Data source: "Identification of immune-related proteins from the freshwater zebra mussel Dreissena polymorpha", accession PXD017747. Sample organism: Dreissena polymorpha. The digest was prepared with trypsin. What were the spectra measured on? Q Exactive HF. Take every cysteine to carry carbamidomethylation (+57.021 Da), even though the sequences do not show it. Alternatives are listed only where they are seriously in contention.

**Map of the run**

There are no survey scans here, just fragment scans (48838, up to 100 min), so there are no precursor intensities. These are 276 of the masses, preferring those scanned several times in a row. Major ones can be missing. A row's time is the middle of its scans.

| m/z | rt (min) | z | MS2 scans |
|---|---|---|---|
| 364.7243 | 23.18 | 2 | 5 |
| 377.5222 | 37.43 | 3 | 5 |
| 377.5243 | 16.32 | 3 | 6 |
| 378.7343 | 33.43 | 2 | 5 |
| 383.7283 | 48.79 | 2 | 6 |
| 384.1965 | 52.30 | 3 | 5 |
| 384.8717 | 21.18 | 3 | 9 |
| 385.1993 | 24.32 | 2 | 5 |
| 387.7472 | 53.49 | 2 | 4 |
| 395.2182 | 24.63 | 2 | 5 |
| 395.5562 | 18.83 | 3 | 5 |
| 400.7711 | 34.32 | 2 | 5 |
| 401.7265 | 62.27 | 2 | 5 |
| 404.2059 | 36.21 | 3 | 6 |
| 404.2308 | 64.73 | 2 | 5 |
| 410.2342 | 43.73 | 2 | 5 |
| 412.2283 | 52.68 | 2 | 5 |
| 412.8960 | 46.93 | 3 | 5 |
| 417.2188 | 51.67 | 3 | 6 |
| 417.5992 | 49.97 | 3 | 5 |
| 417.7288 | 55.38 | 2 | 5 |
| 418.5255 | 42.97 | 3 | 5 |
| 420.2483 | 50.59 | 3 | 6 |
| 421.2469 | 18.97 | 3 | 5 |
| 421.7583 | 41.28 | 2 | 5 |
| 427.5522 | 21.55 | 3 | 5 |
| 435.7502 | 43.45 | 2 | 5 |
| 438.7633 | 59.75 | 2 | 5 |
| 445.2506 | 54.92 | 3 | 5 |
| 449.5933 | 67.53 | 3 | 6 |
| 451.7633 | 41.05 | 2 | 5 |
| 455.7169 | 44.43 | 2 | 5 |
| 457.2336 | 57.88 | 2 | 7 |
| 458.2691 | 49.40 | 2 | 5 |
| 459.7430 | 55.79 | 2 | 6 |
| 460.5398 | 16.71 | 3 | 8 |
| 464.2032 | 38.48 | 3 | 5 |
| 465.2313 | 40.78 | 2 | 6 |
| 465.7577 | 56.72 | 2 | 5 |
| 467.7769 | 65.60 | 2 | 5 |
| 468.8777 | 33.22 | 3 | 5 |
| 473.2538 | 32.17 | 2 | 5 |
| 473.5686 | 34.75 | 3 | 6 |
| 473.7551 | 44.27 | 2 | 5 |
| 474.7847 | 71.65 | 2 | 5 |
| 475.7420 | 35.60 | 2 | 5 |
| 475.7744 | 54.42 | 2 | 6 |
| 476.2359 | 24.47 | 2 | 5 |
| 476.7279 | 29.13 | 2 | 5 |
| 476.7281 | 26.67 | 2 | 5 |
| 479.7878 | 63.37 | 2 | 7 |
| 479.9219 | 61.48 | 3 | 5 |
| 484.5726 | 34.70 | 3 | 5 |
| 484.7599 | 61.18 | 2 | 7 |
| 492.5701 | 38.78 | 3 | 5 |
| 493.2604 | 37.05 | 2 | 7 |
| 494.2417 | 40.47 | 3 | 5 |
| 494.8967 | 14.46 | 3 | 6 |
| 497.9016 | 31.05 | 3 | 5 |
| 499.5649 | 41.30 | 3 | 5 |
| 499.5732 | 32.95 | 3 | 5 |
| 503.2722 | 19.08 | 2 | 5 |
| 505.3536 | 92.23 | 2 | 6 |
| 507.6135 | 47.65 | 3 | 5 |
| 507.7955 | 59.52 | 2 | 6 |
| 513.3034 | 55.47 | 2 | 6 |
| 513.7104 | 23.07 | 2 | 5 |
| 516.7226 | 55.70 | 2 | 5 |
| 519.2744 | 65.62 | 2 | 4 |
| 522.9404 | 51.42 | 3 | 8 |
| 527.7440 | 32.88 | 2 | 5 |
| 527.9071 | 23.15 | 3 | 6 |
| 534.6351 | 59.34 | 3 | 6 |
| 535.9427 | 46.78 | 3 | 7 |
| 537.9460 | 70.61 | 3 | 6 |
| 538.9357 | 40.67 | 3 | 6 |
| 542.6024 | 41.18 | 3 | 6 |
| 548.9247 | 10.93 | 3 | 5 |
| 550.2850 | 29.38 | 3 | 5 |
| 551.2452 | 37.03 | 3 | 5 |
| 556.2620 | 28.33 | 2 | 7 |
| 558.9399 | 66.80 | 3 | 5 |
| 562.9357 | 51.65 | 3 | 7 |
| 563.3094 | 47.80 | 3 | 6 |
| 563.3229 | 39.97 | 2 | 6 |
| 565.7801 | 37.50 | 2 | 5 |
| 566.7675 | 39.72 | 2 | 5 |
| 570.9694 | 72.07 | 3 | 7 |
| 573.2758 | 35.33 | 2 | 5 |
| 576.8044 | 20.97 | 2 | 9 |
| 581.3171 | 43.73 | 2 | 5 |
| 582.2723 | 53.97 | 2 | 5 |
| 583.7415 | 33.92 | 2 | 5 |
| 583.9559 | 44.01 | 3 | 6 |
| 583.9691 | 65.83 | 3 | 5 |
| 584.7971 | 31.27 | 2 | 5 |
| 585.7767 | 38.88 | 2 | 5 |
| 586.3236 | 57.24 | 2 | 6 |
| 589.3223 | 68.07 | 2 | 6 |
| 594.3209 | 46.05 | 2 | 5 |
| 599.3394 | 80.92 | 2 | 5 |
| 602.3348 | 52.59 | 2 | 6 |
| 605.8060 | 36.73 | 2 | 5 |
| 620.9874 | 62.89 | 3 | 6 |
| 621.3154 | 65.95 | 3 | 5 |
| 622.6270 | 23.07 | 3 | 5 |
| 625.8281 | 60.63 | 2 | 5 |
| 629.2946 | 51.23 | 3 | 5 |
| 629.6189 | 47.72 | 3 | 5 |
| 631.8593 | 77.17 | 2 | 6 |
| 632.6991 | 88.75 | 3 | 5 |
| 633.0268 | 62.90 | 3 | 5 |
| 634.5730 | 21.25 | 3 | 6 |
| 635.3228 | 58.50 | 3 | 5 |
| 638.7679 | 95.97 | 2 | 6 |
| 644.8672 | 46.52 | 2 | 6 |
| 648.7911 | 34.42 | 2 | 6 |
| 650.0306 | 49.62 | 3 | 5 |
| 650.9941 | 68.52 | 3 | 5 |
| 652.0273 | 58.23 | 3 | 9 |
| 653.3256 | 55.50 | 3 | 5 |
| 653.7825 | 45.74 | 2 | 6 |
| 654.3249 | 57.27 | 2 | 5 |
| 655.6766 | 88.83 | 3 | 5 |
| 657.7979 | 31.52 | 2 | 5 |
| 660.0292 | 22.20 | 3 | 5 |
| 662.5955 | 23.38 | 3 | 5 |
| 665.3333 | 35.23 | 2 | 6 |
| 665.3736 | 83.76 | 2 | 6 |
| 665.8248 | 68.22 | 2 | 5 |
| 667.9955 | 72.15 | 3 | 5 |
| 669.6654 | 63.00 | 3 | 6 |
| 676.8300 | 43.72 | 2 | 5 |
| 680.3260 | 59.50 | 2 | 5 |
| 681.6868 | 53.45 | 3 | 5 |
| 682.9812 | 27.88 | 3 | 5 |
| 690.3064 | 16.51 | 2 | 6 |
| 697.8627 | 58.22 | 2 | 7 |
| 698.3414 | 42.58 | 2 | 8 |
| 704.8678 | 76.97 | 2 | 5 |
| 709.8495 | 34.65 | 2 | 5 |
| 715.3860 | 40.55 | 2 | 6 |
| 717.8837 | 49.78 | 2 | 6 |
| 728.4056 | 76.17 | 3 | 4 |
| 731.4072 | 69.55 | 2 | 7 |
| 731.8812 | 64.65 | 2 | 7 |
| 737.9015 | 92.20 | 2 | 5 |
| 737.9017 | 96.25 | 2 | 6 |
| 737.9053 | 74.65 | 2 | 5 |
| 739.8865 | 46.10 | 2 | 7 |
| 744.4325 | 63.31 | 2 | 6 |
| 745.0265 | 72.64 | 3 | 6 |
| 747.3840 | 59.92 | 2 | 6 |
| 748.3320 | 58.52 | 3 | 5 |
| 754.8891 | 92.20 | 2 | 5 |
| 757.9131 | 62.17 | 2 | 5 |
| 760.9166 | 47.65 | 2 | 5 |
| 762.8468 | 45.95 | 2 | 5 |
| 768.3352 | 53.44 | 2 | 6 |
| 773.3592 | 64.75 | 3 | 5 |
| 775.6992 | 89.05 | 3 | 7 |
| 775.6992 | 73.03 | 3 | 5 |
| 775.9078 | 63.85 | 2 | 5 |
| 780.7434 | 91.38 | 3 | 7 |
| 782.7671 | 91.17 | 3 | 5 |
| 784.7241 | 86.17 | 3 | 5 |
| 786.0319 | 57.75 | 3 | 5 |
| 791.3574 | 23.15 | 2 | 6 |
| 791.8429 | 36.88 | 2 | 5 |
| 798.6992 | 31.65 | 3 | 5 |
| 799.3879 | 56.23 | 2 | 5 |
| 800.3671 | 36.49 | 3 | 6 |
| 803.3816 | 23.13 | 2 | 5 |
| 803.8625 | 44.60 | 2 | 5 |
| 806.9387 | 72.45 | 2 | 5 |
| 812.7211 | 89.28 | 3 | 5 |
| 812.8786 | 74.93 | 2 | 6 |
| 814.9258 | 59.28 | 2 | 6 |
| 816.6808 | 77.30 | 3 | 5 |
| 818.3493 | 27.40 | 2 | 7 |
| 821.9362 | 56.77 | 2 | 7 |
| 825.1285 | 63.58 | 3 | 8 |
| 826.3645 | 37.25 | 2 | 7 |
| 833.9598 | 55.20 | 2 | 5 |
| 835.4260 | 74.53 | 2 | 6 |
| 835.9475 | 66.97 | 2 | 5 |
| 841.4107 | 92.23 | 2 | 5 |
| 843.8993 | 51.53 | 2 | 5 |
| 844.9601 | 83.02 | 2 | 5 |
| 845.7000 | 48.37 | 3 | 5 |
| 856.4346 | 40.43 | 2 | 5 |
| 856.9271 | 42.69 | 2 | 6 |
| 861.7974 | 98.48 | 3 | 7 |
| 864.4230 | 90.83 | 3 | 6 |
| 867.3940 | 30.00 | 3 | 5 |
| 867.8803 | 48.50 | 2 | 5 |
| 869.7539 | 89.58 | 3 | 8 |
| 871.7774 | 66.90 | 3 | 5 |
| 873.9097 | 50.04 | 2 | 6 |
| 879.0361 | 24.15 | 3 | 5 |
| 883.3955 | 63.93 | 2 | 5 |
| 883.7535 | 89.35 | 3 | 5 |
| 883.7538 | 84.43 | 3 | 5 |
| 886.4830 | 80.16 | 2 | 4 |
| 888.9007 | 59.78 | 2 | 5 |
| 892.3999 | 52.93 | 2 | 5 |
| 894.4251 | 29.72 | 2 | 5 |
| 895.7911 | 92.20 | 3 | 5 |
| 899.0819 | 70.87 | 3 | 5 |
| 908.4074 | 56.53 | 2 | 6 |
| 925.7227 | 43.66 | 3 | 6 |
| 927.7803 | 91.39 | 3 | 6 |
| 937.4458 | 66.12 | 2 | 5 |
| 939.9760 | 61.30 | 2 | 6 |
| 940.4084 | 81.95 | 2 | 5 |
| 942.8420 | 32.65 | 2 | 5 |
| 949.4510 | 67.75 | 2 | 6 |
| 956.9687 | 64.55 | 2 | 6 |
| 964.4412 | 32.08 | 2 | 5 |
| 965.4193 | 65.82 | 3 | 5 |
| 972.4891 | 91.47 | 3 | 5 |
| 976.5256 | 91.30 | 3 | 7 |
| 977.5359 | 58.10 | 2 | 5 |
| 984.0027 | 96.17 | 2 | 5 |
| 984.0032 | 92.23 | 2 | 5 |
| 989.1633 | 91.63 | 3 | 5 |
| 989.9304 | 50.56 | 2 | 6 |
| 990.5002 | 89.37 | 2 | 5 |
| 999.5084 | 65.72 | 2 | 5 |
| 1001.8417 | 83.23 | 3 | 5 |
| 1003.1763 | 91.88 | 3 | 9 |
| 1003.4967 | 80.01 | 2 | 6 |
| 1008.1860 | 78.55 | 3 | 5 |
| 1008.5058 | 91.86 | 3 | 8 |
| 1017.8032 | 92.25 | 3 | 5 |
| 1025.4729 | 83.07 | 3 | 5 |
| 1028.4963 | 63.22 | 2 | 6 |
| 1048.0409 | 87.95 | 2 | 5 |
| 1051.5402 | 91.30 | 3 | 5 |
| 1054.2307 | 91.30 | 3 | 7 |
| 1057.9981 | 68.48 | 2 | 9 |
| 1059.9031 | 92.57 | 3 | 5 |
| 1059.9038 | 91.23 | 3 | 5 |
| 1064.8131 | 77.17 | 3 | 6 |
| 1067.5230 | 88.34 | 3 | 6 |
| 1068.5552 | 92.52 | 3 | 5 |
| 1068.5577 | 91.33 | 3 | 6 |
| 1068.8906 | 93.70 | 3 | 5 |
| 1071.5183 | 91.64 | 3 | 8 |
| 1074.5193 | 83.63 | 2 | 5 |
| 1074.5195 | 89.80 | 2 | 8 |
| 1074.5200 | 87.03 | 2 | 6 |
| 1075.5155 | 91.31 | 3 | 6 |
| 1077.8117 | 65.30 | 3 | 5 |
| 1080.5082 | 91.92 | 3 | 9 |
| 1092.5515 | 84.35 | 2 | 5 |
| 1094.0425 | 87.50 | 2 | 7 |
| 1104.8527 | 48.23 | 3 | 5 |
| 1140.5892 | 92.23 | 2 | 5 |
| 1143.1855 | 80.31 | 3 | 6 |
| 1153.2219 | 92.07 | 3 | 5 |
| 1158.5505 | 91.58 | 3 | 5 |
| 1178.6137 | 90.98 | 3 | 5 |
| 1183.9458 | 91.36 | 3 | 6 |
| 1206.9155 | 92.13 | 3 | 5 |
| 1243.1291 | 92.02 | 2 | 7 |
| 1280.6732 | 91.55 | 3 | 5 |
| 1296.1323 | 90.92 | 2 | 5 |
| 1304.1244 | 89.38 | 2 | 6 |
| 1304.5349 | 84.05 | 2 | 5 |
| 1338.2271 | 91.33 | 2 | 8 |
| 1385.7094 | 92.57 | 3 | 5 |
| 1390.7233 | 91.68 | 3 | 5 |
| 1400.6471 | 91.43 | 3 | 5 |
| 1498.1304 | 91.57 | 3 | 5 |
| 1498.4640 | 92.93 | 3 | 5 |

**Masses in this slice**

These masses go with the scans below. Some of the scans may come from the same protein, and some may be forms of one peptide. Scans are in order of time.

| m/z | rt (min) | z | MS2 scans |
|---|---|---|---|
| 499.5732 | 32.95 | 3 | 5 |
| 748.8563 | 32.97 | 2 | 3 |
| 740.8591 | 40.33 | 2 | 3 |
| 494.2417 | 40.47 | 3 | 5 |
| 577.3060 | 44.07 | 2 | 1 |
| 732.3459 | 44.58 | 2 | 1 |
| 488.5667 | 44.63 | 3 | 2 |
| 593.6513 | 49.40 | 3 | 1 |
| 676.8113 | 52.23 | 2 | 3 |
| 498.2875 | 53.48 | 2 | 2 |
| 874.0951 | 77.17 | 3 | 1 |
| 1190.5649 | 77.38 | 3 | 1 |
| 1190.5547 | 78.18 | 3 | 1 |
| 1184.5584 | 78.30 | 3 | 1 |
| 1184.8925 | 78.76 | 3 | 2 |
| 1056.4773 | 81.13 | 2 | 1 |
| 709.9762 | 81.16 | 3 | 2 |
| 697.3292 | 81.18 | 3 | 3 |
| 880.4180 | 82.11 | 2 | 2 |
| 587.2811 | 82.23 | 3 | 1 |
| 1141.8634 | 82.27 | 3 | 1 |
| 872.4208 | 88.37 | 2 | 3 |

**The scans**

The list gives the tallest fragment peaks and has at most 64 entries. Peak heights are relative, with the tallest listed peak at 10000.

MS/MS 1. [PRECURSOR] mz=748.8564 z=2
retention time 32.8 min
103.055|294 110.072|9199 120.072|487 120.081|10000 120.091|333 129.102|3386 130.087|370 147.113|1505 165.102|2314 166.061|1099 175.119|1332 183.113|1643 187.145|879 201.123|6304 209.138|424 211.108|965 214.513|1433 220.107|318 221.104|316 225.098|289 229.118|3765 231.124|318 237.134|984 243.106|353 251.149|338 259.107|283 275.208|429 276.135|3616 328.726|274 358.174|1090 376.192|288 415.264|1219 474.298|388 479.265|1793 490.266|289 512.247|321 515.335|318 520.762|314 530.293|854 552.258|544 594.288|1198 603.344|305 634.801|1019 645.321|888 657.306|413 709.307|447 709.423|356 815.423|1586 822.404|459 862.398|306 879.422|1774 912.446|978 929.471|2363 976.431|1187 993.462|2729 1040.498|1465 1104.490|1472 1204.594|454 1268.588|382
Matches:
#1 EVFQNGLDDGM(ox)KK	0.99
From: Uncharacterized protein (DPMN_026951, A0A9D4LUD5)
Matched peaks: 147.113 y(1), 275.208 y(2), 479.265 y(4), 594.288 y(5), 709.307 y(6), 822.404 y(7), 879.422 y(8), 993.462 y(9), 1268.588 y(11), 634.801 y(11)++, 229.118 b(2), 376.192 b(3), 129.102 y(1)-H2O, 130.087 y(1)-NH3, 415.264 y(4)-CH4SO, 530.293 y(5)-CH4SO, 645.321 y(6)-CH4SO, 815.423 y(8)-CH4SO, 862.398 y(8)-NH3, 929.471 y(9)-CH4SO, 976.431 y(9)-NH3, 1104.490 y(10)-NH3, 552.258 y(10)-H2O++, 1204.594 y(11)-CH4SO, 211.108 b(2)-H2O, 358.174 b(3)-H2O, 657.306 b(6)-H2O, 201.123 a(2), 243.106 internal QN, 276.135 internal FQ, 120.081 immonium F

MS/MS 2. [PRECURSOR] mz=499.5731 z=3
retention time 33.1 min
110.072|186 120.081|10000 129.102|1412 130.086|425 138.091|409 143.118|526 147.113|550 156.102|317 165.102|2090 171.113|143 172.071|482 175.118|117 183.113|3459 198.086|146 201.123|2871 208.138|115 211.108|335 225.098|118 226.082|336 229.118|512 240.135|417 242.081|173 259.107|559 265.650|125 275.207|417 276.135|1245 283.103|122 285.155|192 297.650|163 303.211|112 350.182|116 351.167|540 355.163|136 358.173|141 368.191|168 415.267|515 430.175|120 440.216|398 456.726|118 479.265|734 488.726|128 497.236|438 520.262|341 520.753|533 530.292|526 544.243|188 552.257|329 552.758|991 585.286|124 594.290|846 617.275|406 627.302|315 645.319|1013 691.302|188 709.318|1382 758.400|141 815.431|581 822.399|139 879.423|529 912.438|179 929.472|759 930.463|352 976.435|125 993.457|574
The same neutral mass as scan 1, at another charge and at about the same time. Shared peaks include scan 1's y(1), y(2), y(4), y(5), y(6), y(7), y(8) and y(9).
Matches:
#1 EVFQNGLDDGM(ox)KK	0.99
From: Uncharacterized protein (DPMN_026951, A0A9D4LUD5)
Matched peaks: 147.113 y(1), 275.207 y(2), 479.265 y(4), 240.135 y(4)++, 594.290 y(5), 297.650 y(5)++, 709.318 y(6), 355.163 y(6)++, 822.399 y(7), 879.423 y(8), 440.216 y(8)++, 993.457 y(9), 497.236 y(9)++, 229.118 b(2), 129.102 y(1)-H2O, 130.086 y(1)-NH3, 415.267 y(4)-CH4SO, 208.138 y(4)-CH4SO++, 530.292 y(5)-CH4SO, 265.650 y(5)-CH4SO++, 645.319 y(6)-CH4SO, 691.302 y(6)-H2O, 758.400 y(7)-CH4SO, 929.472 y(9)-CH4SO, 976.435 y(9)-NH3, 488.726 y(9)-NH3++, 552.257 y(10)-H2O++, 552.758 y(10)-NH3++, 211.108 b(2)-H2O, 358.173 b(3)-H2O, 201.123 a(2), 143.118 internal GL-CO, 171.113 internal GL, 172.071 internal NG, 276.135 internal FQ, 285.155 internal NGL, 120.081 immonium F

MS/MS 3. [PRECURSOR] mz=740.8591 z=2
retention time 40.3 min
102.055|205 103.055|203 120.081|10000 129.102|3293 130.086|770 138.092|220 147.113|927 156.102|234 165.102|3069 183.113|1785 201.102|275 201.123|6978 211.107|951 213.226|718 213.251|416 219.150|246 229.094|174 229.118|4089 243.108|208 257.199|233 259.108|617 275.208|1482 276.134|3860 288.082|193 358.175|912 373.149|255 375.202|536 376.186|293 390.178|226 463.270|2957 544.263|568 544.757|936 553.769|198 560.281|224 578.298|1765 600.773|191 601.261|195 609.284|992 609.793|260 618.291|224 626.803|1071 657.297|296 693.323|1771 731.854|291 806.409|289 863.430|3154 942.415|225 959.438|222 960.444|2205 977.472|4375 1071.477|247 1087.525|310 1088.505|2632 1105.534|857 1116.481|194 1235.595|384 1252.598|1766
Relative to scan 2, this peptide measures about 15.99 Da lighter. Shared peaks include that scan's b(2), y(1) and y(2). Shifted by that mass: that scan's y(4) to 463.270, y(5) to 578.298, y(6) to 693.323, y(7) to 806.409, y(8) to 863.430.
Matches:
#1 EVFQNGLDDGMKK	0.99
From: Uncharacterized protein (DPMN_026951, A0A9D4LUD5)
Matched peaks: 147.113 y(1), 275.208 y(2), 463.270 y(4), 578.298 y(5), 693.323 y(6), 806.409 y(7), 863.430 y(8), 977.472 y(9), 1105.534 y(10), 1252.598 y(11), 626.803 y(11)++, 229.118 b(2), 376.186 b(3), 618.291 b(5), 129.102 y(1)-H2O, 130.086 y(1)-NH3, 257.199 y(2)-H2O, 560.281 y(5)-H2O, 960.444 y(9)-NH3, 1087.525 y(10)-H2O, 1088.505 y(10)-NH3, 544.263 y(10)-H2O++, 544.757 y(10)-NH3++, 211.107 b(2)-H2O, 358.175 b(3)-H2O, 601.261 b(5)-NH3, 657.297 b(6)-H2O, 102.055 a(1), 201.123 a(2), 731.854 prec-H2O++, 243.108 internal QN, 276.134 internal FQ, 288.082 internal DDG, 375.202 internal VFQ, 390.178 internal FQN, 120.081 immonium F

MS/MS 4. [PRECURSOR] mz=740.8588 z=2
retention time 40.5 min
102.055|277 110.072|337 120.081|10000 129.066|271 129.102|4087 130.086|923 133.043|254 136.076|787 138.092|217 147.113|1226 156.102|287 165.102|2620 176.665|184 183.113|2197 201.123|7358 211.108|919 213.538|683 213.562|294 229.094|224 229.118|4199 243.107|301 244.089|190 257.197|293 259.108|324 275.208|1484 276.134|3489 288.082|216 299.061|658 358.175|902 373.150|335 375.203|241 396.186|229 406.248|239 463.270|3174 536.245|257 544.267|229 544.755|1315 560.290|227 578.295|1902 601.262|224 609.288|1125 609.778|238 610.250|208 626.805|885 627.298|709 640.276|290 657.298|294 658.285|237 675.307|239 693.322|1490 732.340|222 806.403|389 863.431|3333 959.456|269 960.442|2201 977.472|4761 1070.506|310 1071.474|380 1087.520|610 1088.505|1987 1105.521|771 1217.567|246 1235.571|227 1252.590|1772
The same precursor as scan 3 and at about the same time. Shared peaks include scan 3's y(5), y(6), y(7), y(8), y(9), y(10), y(11) and y(11)++.
Matches:
#1 EVFQNGLDDGMKK	0.99
From: Uncharacterized protein (DPMN_026951, A0A9D4LUD5)
Matched peaks: 147.113 y(1), 275.208 y(2), 406.248 y(3), 463.270 y(4), 578.295 y(5), 693.322 y(6), 806.403 y(7), 863.431 y(8), 977.472 y(9), 1105.521 y(10), 1252.590 y(11), 626.805 y(11)++, 229.118 b(2), 675.307 b(6), 129.102 y(1)-H2O, 130.086 y(1)-NH3, 257.197 y(2)-H2O, 560.290 y(5)-H2O, 959.456 y(9)-H2O, 960.442 y(9)-NH3, 1087.520 y(10)-H2O, 1088.505 y(10)-NH3, 544.267 y(10)-H2O++, 544.755 y(10)-NH3++, 1235.571 y(11)-NH3, 211.108 b(2)-H2O, 358.175 b(3)-H2O, 601.262 b(5)-NH3, 657.298 b(6)-H2O, 658.285 b(6)-NH3, 102.055 a(1), 201.123 a(2), 732.340 prec-NH3++, 243.107 internal QN, 276.134 internal FQ, 288.082 internal DDG, 375.203 internal VFQ, 120.081 immonium F

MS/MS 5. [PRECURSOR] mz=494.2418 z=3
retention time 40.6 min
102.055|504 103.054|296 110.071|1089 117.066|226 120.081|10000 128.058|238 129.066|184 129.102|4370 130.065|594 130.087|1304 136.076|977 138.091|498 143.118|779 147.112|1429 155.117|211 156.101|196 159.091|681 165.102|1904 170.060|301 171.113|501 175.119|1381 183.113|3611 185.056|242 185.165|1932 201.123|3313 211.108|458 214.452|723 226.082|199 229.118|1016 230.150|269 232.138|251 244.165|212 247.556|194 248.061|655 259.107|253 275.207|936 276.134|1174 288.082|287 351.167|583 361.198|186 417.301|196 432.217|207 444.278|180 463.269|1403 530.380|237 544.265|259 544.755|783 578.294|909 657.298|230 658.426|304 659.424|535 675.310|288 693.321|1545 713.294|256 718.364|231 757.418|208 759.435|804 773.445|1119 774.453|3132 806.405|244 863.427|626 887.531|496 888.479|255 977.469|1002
Same neutral mass as scan 3, at another charge and at about the same time. Shared peaks include scan 3's y(1), y(2), y(4), y(5), y(6), y(7), y(8) and y(9).
Matches:
#1 EVFQNGLDDGMKK	0.99
From: Uncharacterized protein (DPMN_026951, A0A9D4LUD5)
Matched peaks: 147.112 y(1), 275.207 y(2), 463.269 y(4), 232.138 y(4)++, 578.294 y(5), 693.321 y(6), 806.405 y(7), 863.427 y(8), 432.217 y(8)++, 977.469 y(9), 229.118 b(2), 675.310 b(6), 129.102 y(1)-H2O, 130.087 y(1)-NH3, 544.265 y(10)-H2O++, 544.755 y(10)-NH3++, 211.108 b(2)-H2O, 657.298 b(6)-H2O, 102.055 a(1), 201.123 a(2), 143.118 internal GL-CO, 171.113 internal GL, 276.134 internal FQ, 288.082 internal DDG, 120.081 immonium F

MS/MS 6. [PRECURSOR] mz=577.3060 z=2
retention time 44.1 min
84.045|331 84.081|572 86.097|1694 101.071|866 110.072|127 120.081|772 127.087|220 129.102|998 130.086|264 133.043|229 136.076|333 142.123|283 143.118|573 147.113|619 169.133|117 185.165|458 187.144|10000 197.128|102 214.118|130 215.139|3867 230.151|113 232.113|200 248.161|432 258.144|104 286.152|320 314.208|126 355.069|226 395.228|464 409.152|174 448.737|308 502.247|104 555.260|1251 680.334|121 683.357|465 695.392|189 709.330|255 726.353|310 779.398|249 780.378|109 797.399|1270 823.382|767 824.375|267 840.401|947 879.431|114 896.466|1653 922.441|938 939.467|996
Matches:
#1 TLVNK(carb)CFTK	0.85
#2 (carb)-TLVNKCFTK	0.05
These differ only in where the modification sits.
From: Uncharacterized protein (DPMN_026951, A0A9D4LUD5)
Matched peaks (top candidate): 147.113 y(1), 248.161 y(2), 395.228 y(3), 555.260 y(4), 726.353 y(5), 840.401 y(6), 939.467 y(7), 215.139 b(2), 314.208 b(3), 129.102 y(1)-H2O, 130.086 y(1)-NH3, 230.151 y(2)-H2O, 709.330 y(5)-NH3, 823.382 y(6)-NH3, 922.441 y(7)-NH3, 197.128 b(2)-H2O, 187.144 a(2), 214.118 internal VN, 286.152 internal NK(carb), 409.152 internal CFT, 84.081 immonium K-NH3, 86.097 immonium L/I, 120.081 immonium F, 133.043 immonium C(cam)

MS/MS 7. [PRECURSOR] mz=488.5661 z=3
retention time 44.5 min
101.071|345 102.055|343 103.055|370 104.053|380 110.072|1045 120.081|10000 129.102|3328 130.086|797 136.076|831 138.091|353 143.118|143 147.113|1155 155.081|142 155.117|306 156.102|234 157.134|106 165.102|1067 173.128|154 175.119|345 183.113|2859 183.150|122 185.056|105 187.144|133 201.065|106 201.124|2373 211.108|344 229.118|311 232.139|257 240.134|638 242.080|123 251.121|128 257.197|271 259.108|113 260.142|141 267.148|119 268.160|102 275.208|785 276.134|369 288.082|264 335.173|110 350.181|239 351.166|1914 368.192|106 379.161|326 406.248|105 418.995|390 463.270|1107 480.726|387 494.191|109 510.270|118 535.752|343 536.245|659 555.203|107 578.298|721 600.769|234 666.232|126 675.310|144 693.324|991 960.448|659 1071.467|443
Relative to scan 4, the neutral mass is about 17.03 Da lighter. The peaks in common include that scan's b(2), y(1), y(2), y(3), y(4), y(5) and y(6). Moved by the same mass: scan 4's y(9) to 960.448.
Matches:
#1 EVFQN(-nh3)GLDDGMKK	0.70
#2 something unlisted	0.30
From: Uncharacterized protein (DPMN_026951, A0A9D4LUD5), if the peptide is right
Matched peaks: 147.113 y(1), 275.208 y(2), 406.248 y(3), 463.270 y(4), 232.139 y(4)++, 578.298 y(5), 693.324 y(6), 960.448 y(9), 480.726 y(9)++, 229.118 b(2), 129.102 y(1)-H2O, 130.086 y(1)-NH3, 257.197 y(2)-H2O, 675.310 y(6)-H2O, 535.752 y(10)-H2O++, 536.245 y(10)-NH3++, 211.108 b(2)-H2O, 102.055 a(1), 201.124 a(2), 260.142 internal MK, 276.134 internal FQ, 288.082 internal DDG, 101.071 immonium Q, 104.053 immonium M, 120.081 immonium F

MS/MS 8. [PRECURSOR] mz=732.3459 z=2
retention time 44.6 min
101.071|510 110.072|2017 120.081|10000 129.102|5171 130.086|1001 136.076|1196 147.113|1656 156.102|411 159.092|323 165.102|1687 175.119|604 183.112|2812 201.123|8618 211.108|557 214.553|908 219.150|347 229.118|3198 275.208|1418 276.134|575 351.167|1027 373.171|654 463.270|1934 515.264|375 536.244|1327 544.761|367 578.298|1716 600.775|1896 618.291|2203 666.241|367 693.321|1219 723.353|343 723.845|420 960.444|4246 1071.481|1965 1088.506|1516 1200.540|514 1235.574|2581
Against scan 4, the neutral mass is about 17.03 Da lighter. Recurring here: scan 4's b(2), y(1), y(2), y(4), y(5) and y(6). Moved by the same mass, divided by the ion's charge: that scan's y(9) to 960.444, y(10) to 1088.506, y(11) to 1235.574, y(11)++ to 618.291.
Matches:
#1 EVFQN(-nh3)GLDDGMKK	0.75
#2 something unlisted	0.25
From: Uncharacterized protein (DPMN_026951, A0A9D4LUD5), if the peptide is right
Matched peaks: 147.113 y(1), 275.208 y(2), 463.270 y(4), 578.298 y(5), 693.321 y(6), 960.444 y(9), 1088.506 y(10), 544.761 y(10)++, 1235.574 y(11), 618.291 y(11)++, 229.118 b(2), 129.102 y(1)-H2O, 130.086 y(1)-NH3, 1071.481 y(10)-NH3, 536.244 y(10)-NH3++, 211.108 b(2)-H2O, 201.123 a(2), 276.134 internal FQ, 101.071 immonium Q, 120.081 immonium F

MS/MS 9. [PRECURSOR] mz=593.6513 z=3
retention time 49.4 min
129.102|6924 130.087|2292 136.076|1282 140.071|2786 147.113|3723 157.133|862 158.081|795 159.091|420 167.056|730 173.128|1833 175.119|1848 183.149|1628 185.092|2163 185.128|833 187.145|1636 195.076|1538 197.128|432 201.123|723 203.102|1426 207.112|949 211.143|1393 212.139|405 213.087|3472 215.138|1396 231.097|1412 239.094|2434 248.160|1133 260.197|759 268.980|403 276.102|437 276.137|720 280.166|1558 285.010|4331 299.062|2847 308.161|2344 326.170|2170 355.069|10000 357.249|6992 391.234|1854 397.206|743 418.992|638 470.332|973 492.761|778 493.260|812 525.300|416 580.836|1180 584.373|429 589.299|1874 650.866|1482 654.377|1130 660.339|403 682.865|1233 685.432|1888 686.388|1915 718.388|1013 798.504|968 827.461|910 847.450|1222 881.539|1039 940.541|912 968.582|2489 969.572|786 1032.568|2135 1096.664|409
Matches:
#1 ETLAGM(ox)KSM(ox)ITNLPLK	0.99
From: Uncharacterized protein (DPMN_026951, A0A9D4LUD5)
Matched peaks: 147.113 y(1), 260.197 y(2), 357.249 y(3), 470.332 y(4), 584.373 y(5), 685.432 y(6), 798.504 y(7), 1032.568 y(9), 580.836 y(10)++, 682.865 y(12)++, 718.388 y(13)++, 231.097 b(2), 129.102 y(1)-H2O, 130.087 y(1)-NH3, 881.539 y(8)-CH4SO, 1096.664 y(10)-CH4SO, 650.866 y(12)-CH4SO++, 686.388 y(13)-CH4SO++, 213.087 b(2)-H2O, 326.170 b(3)-H2O, 397.206 b(4)-H2O, 203.102 a(2), 276.102 internal AGM(ox)

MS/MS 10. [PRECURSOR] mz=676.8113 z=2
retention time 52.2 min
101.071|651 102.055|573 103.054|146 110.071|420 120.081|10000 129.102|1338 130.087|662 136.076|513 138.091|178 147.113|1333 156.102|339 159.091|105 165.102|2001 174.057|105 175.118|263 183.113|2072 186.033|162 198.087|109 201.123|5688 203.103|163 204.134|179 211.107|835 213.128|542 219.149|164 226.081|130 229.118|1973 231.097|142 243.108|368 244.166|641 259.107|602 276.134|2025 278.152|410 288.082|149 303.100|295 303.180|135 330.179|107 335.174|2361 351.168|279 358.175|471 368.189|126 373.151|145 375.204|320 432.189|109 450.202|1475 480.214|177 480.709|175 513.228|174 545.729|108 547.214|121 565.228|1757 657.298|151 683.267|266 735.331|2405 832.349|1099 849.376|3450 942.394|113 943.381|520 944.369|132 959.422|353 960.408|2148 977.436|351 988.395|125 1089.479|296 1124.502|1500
Against scan 4, the neutral mass is about 128.10 Da lighter. Shared peaks include scan 4's b(2) and y(1). Shifted by that mass: that scan's y(3) to 278.152 (y(2) here), y(4) to 335.174 (y(3) here), y(5) to 450.202 (y(4) here), y(6) to 565.228 (y(5) here), y(8) to 735.331 (y(7) here).
Matches:
#1 EVFQNGLDDGMK	0.99
From: Uncharacterized protein (DPMN_026951, A0A9D4LUD5)
Matched peaks: 147.113 y(1), 278.152 y(2), 335.174 y(3), 450.202 y(4), 565.228 y(5), 735.331 y(7), 849.376 y(8), 977.436 y(9), 1124.502 y(10), 229.118 b(2), 129.102 y(1)-H2O, 130.087 y(1)-NH3, 432.189 y(4)-H2O, 547.214 y(5)-H2O, 832.349 y(8)-NH3, 959.422 y(9)-H2O, 960.408 y(9)-NH3, 480.214 y(9)-H2O++, 480.709 y(9)-NH3++, 211.107 b(2)-H2O, 358.175 b(3)-H2O, 657.298 b(6)-H2O, 102.055 a(1), 201.123 a(2), 243.108 internal QN, 276.134 internal FQ, 288.082 internal DDG, 375.204 internal VFQ, 101.071 immonium Q, 120.081 immonium F

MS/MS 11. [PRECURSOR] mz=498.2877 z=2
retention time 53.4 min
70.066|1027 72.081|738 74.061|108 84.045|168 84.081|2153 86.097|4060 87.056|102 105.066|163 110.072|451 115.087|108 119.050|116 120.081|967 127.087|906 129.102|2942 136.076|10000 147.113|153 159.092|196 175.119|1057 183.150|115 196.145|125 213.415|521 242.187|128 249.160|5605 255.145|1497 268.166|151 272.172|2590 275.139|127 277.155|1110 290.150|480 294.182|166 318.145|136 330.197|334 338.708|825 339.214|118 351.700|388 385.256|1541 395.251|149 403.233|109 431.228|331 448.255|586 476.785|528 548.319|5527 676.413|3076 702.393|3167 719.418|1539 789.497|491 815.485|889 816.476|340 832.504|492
Matches:
#1 YLK(carb)YLPR	0.80
#2 (carb)-YLKYLPR	0.05
These differ only in where the modification sits.
From: Uncharacterized protein (DPMN_026951, A0A9D4LUD5)
Matched peaks (top candidate): 175.119 y(1), 272.172 y(2), 385.256 y(3), 548.319 y(4), 719.418 y(5), 832.504 y(6), 277.155 b(2), 448.255 b(3), 255.145 y(2)-NH3, 702.393 y(5)-NH3, 351.700 y(5)-NH3++, 815.485 y(6)-NH3, 431.228 b(3)-NH3, 249.160 a(2), 70.066 immonium P, 86.097 immonium L/I, 136.076 immonium Y

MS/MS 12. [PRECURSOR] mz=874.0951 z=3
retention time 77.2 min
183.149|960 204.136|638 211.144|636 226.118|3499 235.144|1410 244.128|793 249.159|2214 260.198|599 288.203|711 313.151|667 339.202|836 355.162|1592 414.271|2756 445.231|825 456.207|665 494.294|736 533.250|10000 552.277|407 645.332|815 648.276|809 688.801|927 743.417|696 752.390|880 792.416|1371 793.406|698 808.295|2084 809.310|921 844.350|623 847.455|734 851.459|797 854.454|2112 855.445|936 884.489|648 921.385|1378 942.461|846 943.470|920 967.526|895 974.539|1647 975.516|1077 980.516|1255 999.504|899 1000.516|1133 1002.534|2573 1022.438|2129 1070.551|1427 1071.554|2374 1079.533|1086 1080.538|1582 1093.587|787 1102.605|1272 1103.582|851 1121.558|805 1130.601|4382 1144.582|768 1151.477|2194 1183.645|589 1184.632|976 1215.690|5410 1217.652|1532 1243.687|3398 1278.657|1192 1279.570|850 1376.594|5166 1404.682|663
Matches:
#1 YLPRDFPLQLPQETLCDPTCR selected as M+1	0.99
From: Uncharacterized protein (DPMN_026951, A0A9D4LUD5)
Matched peaks: 533.250 y(4), 648.276 y(5), 808.295 y(6), 921.385 y(7), 1022.438 y(8), 1151.477 y(9), 1376.594 y(11), 688.801 y(11)++, 645.332 b(5), 792.416 b(6), 445.231 b(7)++, 1002.534 b(8), 1130.601 b(9), 1243.687 b(10), 249.159 a(2), 974.539 a(8), 1102.605 a(9), 1215.690 a(10), 183.149 internal LP-CO, 211.144 internal LP, 226.118 internal PQ, 339.202 internal PLQ, 355.162 internal PQE, 456.207 internal PQET

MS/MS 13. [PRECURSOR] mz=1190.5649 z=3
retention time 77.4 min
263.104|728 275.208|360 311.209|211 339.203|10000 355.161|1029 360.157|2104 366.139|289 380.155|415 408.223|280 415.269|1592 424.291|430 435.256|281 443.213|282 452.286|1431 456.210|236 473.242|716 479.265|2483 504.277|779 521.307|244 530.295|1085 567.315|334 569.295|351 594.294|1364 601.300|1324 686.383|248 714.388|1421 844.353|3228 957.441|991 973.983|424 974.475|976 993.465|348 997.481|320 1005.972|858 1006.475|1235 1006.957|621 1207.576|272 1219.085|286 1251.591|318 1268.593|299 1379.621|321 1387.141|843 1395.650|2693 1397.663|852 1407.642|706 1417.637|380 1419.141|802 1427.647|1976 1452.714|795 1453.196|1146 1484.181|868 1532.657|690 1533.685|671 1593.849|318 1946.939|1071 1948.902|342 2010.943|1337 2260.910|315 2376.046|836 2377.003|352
Matches:
#1 DFPLQLPQETLCDPTCREVFQNGLDDGM(ox)KK selected as M+2	0.90
From: Uncharacterized protein (DPMN_026951, A0A9D4LUD5)
Matched peaks: 275.208 y(2), 479.265 y(4), 594.294 y(5), 355.161 y(6)++, 993.465 y(9), 1268.593 y(11), 957.441 y(16)++, 2010.943 y(17), 1005.972 y(17)++, 1427.647 y(24)++, 1484.181 y(25)++, 263.104 b(2), 360.157 b(3), 473.242 b(4), 601.300 b(5), 714.388 b(6), 415.269 y(4)-CH4SO, 530.295 y(5)-CH4SO, 1946.939 y(17)-CH4SO, 1395.650 y(24)-CH4SO++, 1419.141 y(24)-NH3++, 339.203 internal PLQ, 452.286 internal PLQL, 456.210 internal PQET, 569.295 internal PQETL, 1006.475 y(17)++ iso1

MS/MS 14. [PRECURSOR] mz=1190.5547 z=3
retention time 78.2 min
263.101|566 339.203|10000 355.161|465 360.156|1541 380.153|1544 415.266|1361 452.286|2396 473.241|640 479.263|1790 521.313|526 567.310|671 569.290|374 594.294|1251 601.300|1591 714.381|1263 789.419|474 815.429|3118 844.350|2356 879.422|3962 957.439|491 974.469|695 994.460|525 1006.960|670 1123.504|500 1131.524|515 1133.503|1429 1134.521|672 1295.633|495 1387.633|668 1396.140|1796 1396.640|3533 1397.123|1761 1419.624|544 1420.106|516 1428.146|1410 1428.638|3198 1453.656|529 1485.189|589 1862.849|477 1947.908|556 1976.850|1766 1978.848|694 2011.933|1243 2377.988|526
Matches:
#1 DFPLQLPQETLCDPTCREVFQN(deam)GLDDGM(ox)KK selected as M+1	0.90
From: Uncharacterized protein (DPMN_026951, A0A9D4LUD5)
Matched peaks: 479.263 y(4), 594.294 y(5), 355.161 y(6)++, 879.422 y(8), 994.460 y(9), 2011.933 y(17), 1428.146 y(24)++, 263.101 b(2), 360.156 b(3), 473.241 b(4), 601.300 b(5), 714.381 b(6), 415.266 y(4)-CH4SO, 815.429 y(8)-CH4SO, 1396.140 y(24)-CH4SO++, 1419.624 y(24)-NH3++, 339.203 internal PLQ, 452.286 internal PLQL, 569.290 internal PQETL, 1396.640 y(24)-CH4SO++ iso1, 1428.638 y(24)++ iso1

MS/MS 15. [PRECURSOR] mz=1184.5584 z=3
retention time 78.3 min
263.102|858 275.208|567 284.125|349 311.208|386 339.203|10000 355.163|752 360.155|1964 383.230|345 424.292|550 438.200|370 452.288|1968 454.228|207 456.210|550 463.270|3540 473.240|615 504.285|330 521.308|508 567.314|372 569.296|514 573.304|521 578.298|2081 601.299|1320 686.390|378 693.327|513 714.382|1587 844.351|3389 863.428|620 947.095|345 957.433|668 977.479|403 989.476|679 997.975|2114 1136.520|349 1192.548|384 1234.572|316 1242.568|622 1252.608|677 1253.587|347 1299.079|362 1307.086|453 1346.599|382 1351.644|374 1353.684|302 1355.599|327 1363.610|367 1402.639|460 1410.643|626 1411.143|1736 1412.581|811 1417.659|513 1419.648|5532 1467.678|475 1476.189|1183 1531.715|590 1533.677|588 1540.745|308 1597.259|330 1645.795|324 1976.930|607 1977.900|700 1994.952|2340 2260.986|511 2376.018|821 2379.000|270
Compared with scan 3, this peptide measures about 2070.95 Da heavier. Recurring here: scan 3's y(2), y(4), y(5), y(6), y(8), y(9) and y(11).
Matches:
#1 DFPLQLPQETLCDPTCREVFQNGLDDGMKK	0.99
From: Uncharacterized protein (DPMN_026951, A0A9D4LUD5)
Matched peaks: 275.208 y(2), 463.270 y(4), 578.298 y(5), 693.327 y(6), 863.428 y(8), 977.479 y(9), 1252.608 y(11), 1994.952 y(17), 997.975 y(17)++, 1242.568 y(21)++, 1307.086 y(22)++, 1419.648 y(24)++, 1476.189 y(25)++, 263.102 b(2), 360.155 b(3), 473.240 b(4), 601.299 b(5), 714.382 b(6), 1976.930 y(17)-H2O, 1977.900 y(17)-NH3, 1410.643 y(24)-H2O++, 1411.143 y(24)-NH3++, 1467.678 y(25)-NH3++, 1531.715 y(26)-NH3++, 573.304 a(5), 686.390 a(6), 339.203 internal PLQ, 355.163 internal PQE, 452.288 internal PLQL, 456.210 internal PQET, 569.296 internal PQETL

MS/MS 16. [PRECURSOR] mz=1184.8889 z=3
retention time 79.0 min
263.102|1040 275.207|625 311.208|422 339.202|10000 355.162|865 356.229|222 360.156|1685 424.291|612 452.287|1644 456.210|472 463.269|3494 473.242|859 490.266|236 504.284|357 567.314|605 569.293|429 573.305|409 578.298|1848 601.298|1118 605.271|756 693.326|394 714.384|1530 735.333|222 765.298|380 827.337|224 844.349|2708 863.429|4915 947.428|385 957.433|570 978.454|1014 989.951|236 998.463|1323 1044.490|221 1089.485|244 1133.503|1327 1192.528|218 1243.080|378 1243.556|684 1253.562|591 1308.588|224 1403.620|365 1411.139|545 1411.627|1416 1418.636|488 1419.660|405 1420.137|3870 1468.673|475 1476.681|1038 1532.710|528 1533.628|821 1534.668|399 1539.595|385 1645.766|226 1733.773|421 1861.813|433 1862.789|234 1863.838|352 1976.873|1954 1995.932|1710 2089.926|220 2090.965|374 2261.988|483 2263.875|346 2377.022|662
Against scan 15, this peptide measures about 0.99 Da heavier. Recurring here: that scan's b(4), b(5), b(6), y(2), y(4), y(5), y(6) and y(8). Moved by the same mass, divided by the ion's charge: scan 15's y(9) to 978.454, y(17) to 1995.932, y(17)++ to 998.463, y(21)++ to 1243.080, y(24)++ to 1420.137.
Matches:
#1 DFPLQLPQETLCDPTCREVFQN(deam)GLDDGMKK	0.99
From: Uncharacterized protein (DPMN_026951, A0A9D4LUD5)
Matched peaks: 275.207 y(2), 463.269 y(4), 578.298 y(5), 693.326 y(6), 863.429 y(8), 978.454 y(9), 1253.562 y(11), 1995.932 y(17), 998.463 y(17)++, 1192.528 y(20)++, 1243.080 y(21)++, 1420.137 y(24)++, 1476.681 y(25)++, 1645.766 y(28)++, 263.102 b(2), 360.156 b(3), 473.242 b(4), 601.298 b(5), 714.384 b(6), 1089.485 y(10)-NH3, 989.951 y(17)-NH3++, 1411.139 y(24)-H2O++, 1411.627 y(24)-NH3++, 573.305 a(5), 339.202 internal PLQ, 355.162 internal PQE, 452.287 internal PLQL, 456.210 internal PQET, 569.293 internal PQETL

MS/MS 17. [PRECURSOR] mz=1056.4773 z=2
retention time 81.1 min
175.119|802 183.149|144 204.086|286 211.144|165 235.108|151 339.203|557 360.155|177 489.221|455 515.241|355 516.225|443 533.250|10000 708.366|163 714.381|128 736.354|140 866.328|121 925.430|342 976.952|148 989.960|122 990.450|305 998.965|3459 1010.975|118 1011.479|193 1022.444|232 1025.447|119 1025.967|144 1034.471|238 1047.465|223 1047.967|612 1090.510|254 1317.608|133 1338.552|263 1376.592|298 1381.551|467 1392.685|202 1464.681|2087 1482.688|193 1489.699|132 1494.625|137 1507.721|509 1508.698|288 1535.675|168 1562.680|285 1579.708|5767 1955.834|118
Matches: not identified

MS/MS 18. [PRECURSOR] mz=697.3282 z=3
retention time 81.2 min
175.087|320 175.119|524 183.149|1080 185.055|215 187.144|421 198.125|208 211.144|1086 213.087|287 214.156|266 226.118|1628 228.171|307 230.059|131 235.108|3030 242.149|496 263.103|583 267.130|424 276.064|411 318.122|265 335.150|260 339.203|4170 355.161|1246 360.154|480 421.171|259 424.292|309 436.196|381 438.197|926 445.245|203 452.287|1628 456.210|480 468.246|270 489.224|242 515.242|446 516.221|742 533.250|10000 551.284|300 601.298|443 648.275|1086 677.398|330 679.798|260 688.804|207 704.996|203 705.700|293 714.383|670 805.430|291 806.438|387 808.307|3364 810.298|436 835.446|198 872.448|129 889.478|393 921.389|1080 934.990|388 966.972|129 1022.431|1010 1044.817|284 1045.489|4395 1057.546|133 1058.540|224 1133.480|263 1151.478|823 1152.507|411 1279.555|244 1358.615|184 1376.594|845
Compared with scan 15, this peptide measures about 1461.69 Da lighter. Recurring here: scan 15's b(2), b(3), b(5) and b(6). Moved by the same mass, divided by the ion's charge: scan 15's y(17) to 533.250 (y(4) here), y(17)++ to 267.130 (y(4)++ here), y(24)++ to 688.804 (y(11)++ here).
Matches:
#1 DFPLQLPQETLCDPTCR	0.99
From: Uncharacterized protein (DPMN_026951, A0A9D4LUD5)
Matched peaks: 175.119 y(1), 335.150 y(2), 436.196 y(3), 533.250 y(4), 267.130 y(4)++, 648.275 y(5), 808.307 y(6), 921.389 y(7), 1022.431 y(8), 1151.478 y(9), 1279.555 y(10), 1376.594 y(11), 688.804 y(11)++, 263.103 b(2), 360.154 b(3), 601.298 b(5), 714.383 b(6), 318.122 y(2)-NH3, 515.242 y(4)-H2O, 516.221 y(4)-NH3, 1133.480 y(9)-H2O, 679.798 y(11)-H2O++, 235.108 a(2), 1045.489 prec++, 183.149 internal PL-CO, 198.125 internal PQ-CO, 211.144 internal PL, 213.087 internal DP, 214.156 internal LQ-CO, 226.118 internal PQ, 242.149 internal LQ, 276.064 internal CD, 339.203 internal PLQ, 355.161 internal PQE, 452.287 internal PLQL, 456.210 internal PQET, 468.246 internal LPQE, 677.398 internal PLQLPQ

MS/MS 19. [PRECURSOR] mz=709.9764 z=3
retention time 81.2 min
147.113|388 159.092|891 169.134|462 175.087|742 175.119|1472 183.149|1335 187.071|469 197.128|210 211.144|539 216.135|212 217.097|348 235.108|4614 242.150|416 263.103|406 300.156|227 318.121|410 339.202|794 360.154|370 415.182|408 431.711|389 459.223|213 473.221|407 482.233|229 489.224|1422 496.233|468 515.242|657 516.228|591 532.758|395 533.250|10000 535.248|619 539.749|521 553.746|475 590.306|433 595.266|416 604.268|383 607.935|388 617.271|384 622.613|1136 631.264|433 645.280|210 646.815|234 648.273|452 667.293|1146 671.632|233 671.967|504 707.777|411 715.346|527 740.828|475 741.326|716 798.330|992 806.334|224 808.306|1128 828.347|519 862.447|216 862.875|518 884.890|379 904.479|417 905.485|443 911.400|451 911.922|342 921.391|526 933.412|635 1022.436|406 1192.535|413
Relative to scan 18, the neutral mass is about 37.94 Da heavier. Recurring here: scan 18's b(2), b(3), y(1), y(4), y(5), y(6), y(7) and y(8). Moved by the same mass, divided by the ion's charge: scan 18's y(11)++ to 707.777.
Matches:
#1 DFPLQLPQETLCDPTCR with a calcium ion in place of two protons (+37.947 Da) (unlocalised)	0.90
From: Uncharacterized protein (DPMN_026951, A0A9D4LUD5)
Matched peaks: 175.119 y(1), 533.250 y(4), 648.273 y(5), 808.306 y(6), 921.391 y(7), 1022.436 y(8), 707.777 y(11)++, 828.347 y(13)++, 884.890 y(14)++, 933.412 y(15)++, 622.613 y(15)+++, 671.632 y(16)+++, 263.103 b(2), 360.154 b(3), 318.121 y(2)-NH3, 515.242 y(4)-H2O, 516.228 y(4)-NH3, 235.108 a(2), 183.149 internal PL-CO, 211.144 internal PL, 242.150 internal LQ, 339.202 internal PLQ, 671.967 y(16)+++ iso1

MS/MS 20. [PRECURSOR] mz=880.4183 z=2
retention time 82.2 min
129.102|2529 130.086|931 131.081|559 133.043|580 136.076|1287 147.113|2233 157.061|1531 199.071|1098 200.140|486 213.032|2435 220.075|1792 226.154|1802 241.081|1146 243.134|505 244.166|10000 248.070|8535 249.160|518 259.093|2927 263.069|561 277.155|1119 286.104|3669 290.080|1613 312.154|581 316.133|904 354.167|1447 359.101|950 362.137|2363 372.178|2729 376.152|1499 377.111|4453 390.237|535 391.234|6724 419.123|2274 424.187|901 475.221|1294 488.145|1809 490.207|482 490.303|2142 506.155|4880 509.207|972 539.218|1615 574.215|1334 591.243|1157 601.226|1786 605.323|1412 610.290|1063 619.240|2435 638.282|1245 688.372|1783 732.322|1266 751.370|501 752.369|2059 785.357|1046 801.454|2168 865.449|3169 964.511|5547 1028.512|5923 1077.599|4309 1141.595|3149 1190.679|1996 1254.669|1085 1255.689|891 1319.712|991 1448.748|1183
Matches:
#1 SCEELLYIM(ox)DVFPK	0.99
From: Uncharacterized protein (DPMN_026951, A0A9D4LUD5)
Matched peaks: 147.113 y(1), 244.166 y(2), 391.234 y(3), 490.303 y(4), 605.323 y(5), 752.369 y(6), 865.449 y(7), 1028.512 y(8), 1141.595 y(9), 1254.669 y(10), 248.070 b(2), 377.111 b(3), 506.155 b(4), 619.240 b(5), 732.322 b(6), 129.102 y(1)-H2O, 130.086 y(1)-NH3, 226.154 y(2)-H2O, 801.454 y(7)-CH4SO, 964.511 y(8)-CH4SO, 1077.599 y(9)-CH4SO, 1190.679 y(10)-CH4SO, 359.101 b(3)-H2O, 488.145 b(4)-H2O, 601.226 b(5)-H2O, 220.075 a(2), 591.243 a(5), 241.081 internal EE-H2O, 243.134 internal EL, 249.160 internal LY-CO, 259.093 internal EE, 263.069 internal M(ox)D, 277.155 internal LY, 290.080 internal CE, 354.167 internal EEL-H2O, 362.137 internal M(ox)DV, 372.178 internal EEL, 376.152 internal IM(ox)D, 390.237 internal LLY, 419.123 internal CEE, 424.187 internal YIM(ox), 475.221 internal IM(ox)DV, 509.207 internal M(ox)DVF, 539.218 internal YIM(ox)D, 133.043 immonium C(cam), 136.076 immonium Y

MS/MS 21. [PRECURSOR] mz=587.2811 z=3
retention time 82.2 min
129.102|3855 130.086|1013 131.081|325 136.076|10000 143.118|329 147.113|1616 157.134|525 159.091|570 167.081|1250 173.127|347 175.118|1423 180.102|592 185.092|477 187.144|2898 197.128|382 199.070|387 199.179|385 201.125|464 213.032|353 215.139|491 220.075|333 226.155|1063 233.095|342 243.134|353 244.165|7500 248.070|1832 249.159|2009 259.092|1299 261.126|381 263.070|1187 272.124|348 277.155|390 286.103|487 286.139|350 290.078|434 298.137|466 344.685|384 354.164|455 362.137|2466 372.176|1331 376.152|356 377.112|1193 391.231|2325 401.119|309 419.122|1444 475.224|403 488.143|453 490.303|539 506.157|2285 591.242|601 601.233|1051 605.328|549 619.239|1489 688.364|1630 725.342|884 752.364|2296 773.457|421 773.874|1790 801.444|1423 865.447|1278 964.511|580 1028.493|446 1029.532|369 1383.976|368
Same neutral mass as scan 20, at another charge and at about the same time. Recurring here: scan 20's b(5), y(1), y(2), y(3), y(4), y(5), y(6) and y(7).
Matches:
#1 SCEELLYIM(ox)DVFPK	0.99
From: Uncharacterized protein (DPMN_026951, A0A9D4LUD5)
Matched peaks: 147.113 y(1), 244.165 y(2), 391.231 y(3), 490.303 y(4), 605.328 y(5), 752.364 y(6), 865.447 y(7), 248.070 b(2), 377.112 b(3), 506.157 b(4), 619.239 b(5), 129.102 y(1)-H2O, 130.086 y(1)-NH3, 226.155 y(2)-H2O, 688.364 y(6)-CH4SO, 801.444 y(7)-CH4SO, 964.511 y(8)-CH4SO, 488.143 b(4)-H2O, 601.233 b(5)-H2O, 220.075 a(2), 591.242 a(5), 215.139 internal EL-CO, 243.134 internal EL, 249.159 internal LY-CO, 259.092 internal EE, 261.126 internal IM(ox), 263.070 internal M(ox)D, 277.155 internal LY, 290.078 internal CE, 354.164 internal EEL-H2O, 362.137 internal M(ox)DV, 372.176 internal EEL, 376.152 internal IM(ox)D, 419.122 internal CEE, 475.224 internal IM(ox)DV, 136.076 immonium Y

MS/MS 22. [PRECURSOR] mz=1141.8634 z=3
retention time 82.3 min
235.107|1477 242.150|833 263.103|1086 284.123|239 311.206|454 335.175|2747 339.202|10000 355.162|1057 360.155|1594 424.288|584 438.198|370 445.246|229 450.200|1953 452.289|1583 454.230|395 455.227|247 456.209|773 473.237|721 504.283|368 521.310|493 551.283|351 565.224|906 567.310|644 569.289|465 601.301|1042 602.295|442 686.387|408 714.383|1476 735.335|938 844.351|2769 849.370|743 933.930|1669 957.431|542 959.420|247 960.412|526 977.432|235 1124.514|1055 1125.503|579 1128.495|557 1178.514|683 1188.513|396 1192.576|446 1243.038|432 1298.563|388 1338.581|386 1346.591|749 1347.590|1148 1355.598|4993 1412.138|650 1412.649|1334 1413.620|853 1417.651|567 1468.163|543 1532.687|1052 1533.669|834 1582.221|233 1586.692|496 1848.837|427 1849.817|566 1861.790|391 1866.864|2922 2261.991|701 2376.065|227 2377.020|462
Relative to scan 15, the neutral mass is about 128.09 Da lighter. Recurring here: scan 15's b(2), b(3), b(4), b(5) and b(6). Moved by the same mass, divided by the ion's charge: that scan's y(8) to 735.335 (y(7) here), y(11) to 1124.514 (y(10) here), y(17) to 1866.864 (y(16) here), y(17)++ to 933.930 (y(16)++ here), y(21)++ to 1178.514 (y(20)++ here).
Matches:
#1 DFPLQLPQETLCDPTCREVFQNGLDDGMK	0.99
From: Uncharacterized protein (DPMN_026951, A0A9D4LUD5)
Matched peaks: 335.175 y(3), 450.200 y(4), 565.224 y(5), 735.335 y(7), 849.370 y(8), 977.432 y(9), 1124.514 y(10), 1866.864 y(16), 933.930 y(16)++, 1178.514 y(20)++, 1243.038 y(21)++, 1355.598 y(23)++, 1412.138 y(24)++, 1532.687 y(26)++, 263.103 b(2), 360.155 b(3), 473.237 b(4), 601.301 b(5), 714.383 b(6), 959.420 y(9)-H2O, 960.412 y(9)-NH3, 1848.837 y(16)-H2O, 1849.817 y(16)-NH3, 1298.563 y(22)-NH3++, 1346.591 y(23)-H2O++, 455.227 b(4)-H2O, 235.107 a(2), 445.246 a(4), 686.387 a(6), 242.150 internal LQ, 339.202 internal PLQ, 355.162 internal PQE, 452.289 internal PLQL, 456.209 internal PQET, 569.289 internal PQETL, 1412.649 y(24)++ iso1

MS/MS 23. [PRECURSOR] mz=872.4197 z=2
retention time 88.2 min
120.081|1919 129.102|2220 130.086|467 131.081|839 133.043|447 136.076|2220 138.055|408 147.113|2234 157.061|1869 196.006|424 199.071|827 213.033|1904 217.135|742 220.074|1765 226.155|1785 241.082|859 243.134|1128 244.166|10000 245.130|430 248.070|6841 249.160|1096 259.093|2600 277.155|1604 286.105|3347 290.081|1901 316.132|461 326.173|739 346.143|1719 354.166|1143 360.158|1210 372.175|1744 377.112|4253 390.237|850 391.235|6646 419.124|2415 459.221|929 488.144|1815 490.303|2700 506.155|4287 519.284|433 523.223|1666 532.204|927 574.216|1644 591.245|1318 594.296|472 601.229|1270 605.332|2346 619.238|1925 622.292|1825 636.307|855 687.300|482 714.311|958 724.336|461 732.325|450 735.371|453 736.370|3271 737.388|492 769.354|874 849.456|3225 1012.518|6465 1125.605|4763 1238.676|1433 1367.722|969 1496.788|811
Relative to scan 21, the neutral mass is about 16.00 Da lighter. Recurring here: scan 21's b(3), b(4), b(5), y(1), y(2), y(3), y(4) and y(5). Moved by the same mass: that scan's y(6) to 736.370, y(7) to 849.456.
Matches:
#1 SCEELLYIMDVFPK	0.99
From: Uncharacterized protein (DPMN_026951, A0A9D4LUD5)
Matched peaks: 147.113 y(1), 244.166 y(2), 391.235 y(3), 490.303 y(4), 605.332 y(5), 736.370 y(6), 849.456 y(7), 1012.518 y(8), 1125.605 y(9), 1238.676 y(10), 1367.722 y(11), 248.070 b(2), 377.112 b(3), 506.155 b(4), 619.238 b(5), 732.325 b(6), 129.102 y(1)-H2O, 130.086 y(1)-NH3, 226.155 y(2)-H2O, 488.144 b(4)-H2O, 601.229 b(5)-H2O, 714.311 b(6)-H2O, 220.074 a(2), 591.245 a(5), 241.082 internal EE-H2O, 243.134 internal EL, 245.130 internal IM, 249.160 internal LY-CO, 259.093 internal EE, 277.155 internal LY, 290.081 internal CE, 346.143 internal MDV, 354.166 internal EEL-H2O, 360.158 internal IMD, 372.175 internal EEL, 390.237 internal LLY, 419.124 internal CEE, 459.221 internal DVFP, 519.284 internal ELLY, 523.223 internal YIMD, 532.204 internal CEEL, 120.081 immonium F, 133.043 immonium C(cam), 136.076 immonium Y

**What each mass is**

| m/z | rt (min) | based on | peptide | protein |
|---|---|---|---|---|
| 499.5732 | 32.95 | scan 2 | EVFQNGLDDGM(ox)KK | Uncharacterized protein (A0A9D4LUD5) |
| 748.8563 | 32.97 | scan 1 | EVFQNGLDDGM(ox)KK | Uncharacterized protein (A0A9D4LUD5) |
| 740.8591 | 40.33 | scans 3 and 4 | EVFQNGLDDGMKK | Uncharacterized protein (A0A9D4LUD5) |
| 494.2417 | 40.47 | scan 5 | EVFQNGLDDGMKK | Uncharacterized protein (A0A9D4LUD5) |
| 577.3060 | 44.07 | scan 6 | TLVNK(carb)CFTK (site uncertain) | Uncharacterized protein (A0A9D4LUD5) |
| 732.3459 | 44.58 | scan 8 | EVFQN(-nh3)GLDDGMKK (uncertain) | Uncharacterized protein (A0A9D4LUD5), if the peptide is right |
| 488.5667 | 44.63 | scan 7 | EVFQN(-nh3)GLDDGMKK (uncertain) | Uncharacterized protein (A0A9D4LUD5), if the peptide is right |
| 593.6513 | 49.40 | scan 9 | ETLAGM(ox)KSM(ox)ITNLPLK | Uncharacterized protein (A0A9D4LUD5) |
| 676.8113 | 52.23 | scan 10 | EVFQNGLDDGMK | Uncharacterized protein (A0A9D4LUD5) |
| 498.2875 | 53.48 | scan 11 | YLK(carb)YLPR (site uncertain) | Uncharacterized protein (A0A9D4LUD5) |
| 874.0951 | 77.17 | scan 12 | YLPRDFPLQLPQETLCDPTCR selected as M+1 | Uncharacterized protein (A0A9D4LUD5) |
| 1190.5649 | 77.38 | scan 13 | DFPLQLPQETLCDPTCREVFQNGLDDGM(ox)KK selected as M+2 | Uncharacterized protein (A0A9D4LUD5) |
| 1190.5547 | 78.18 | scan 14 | DFPLQLPQETLCDPTCREVFQN(deam)GLDDGM(ox)KK selected as M+1 | Uncharacterized protein (A0A9D4LUD5) |
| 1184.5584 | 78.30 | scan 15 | DFPLQLPQETLCDPTCREVFQNGLDDGMKK | Uncharacterized protein (A0A9D4LUD5) |
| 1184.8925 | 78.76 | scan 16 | DFPLQLPQETLCDPTCREVFQN(deam)GLDDGMKK | Uncharacterized protein (A0A9D4LUD5) |
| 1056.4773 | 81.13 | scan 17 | no label | - |
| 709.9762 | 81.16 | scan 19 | DFPLQLPQETLCDPTCR with a calcium ion in place of two protons (+37.947 Da) (unlocalised) | Uncharacterized protein (A0A9D4LUD5) |
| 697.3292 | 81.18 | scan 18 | DFPLQLPQETLCDPTCR | Uncharacterized protein (A0A9D4LUD5) |
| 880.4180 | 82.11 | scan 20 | SCEELLYIM(ox)DVFPK | Uncharacterized protein (A0A9D4LUD5) |
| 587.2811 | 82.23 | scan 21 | SCEELLYIM(ox)DVFPK | Uncharacterized protein (A0A9D4LUD5) |
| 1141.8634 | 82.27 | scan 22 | DFPLQLPQETLCDPTCREVFQNGLDDGMK | Uncharacterized protein (A0A9D4LUD5) |
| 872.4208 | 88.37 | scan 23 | SCEELLYIMDVFPK | Uncharacterized protein (A0A9D4LUD5) |

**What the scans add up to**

- Scans 1, 2, 3, 4, 5, 6, 9, 10, 11, 12, 13, 14, 15, 16, 18, 19, 20, 21, 22 and 23: 10 peptides of Uncharacterized protein (DPMN_026951, A0A9D4LUD5). These scans cover residues 9-22, 54-99 and 107-122 of its 326 residues. Scans 7 and 8 may belong here too.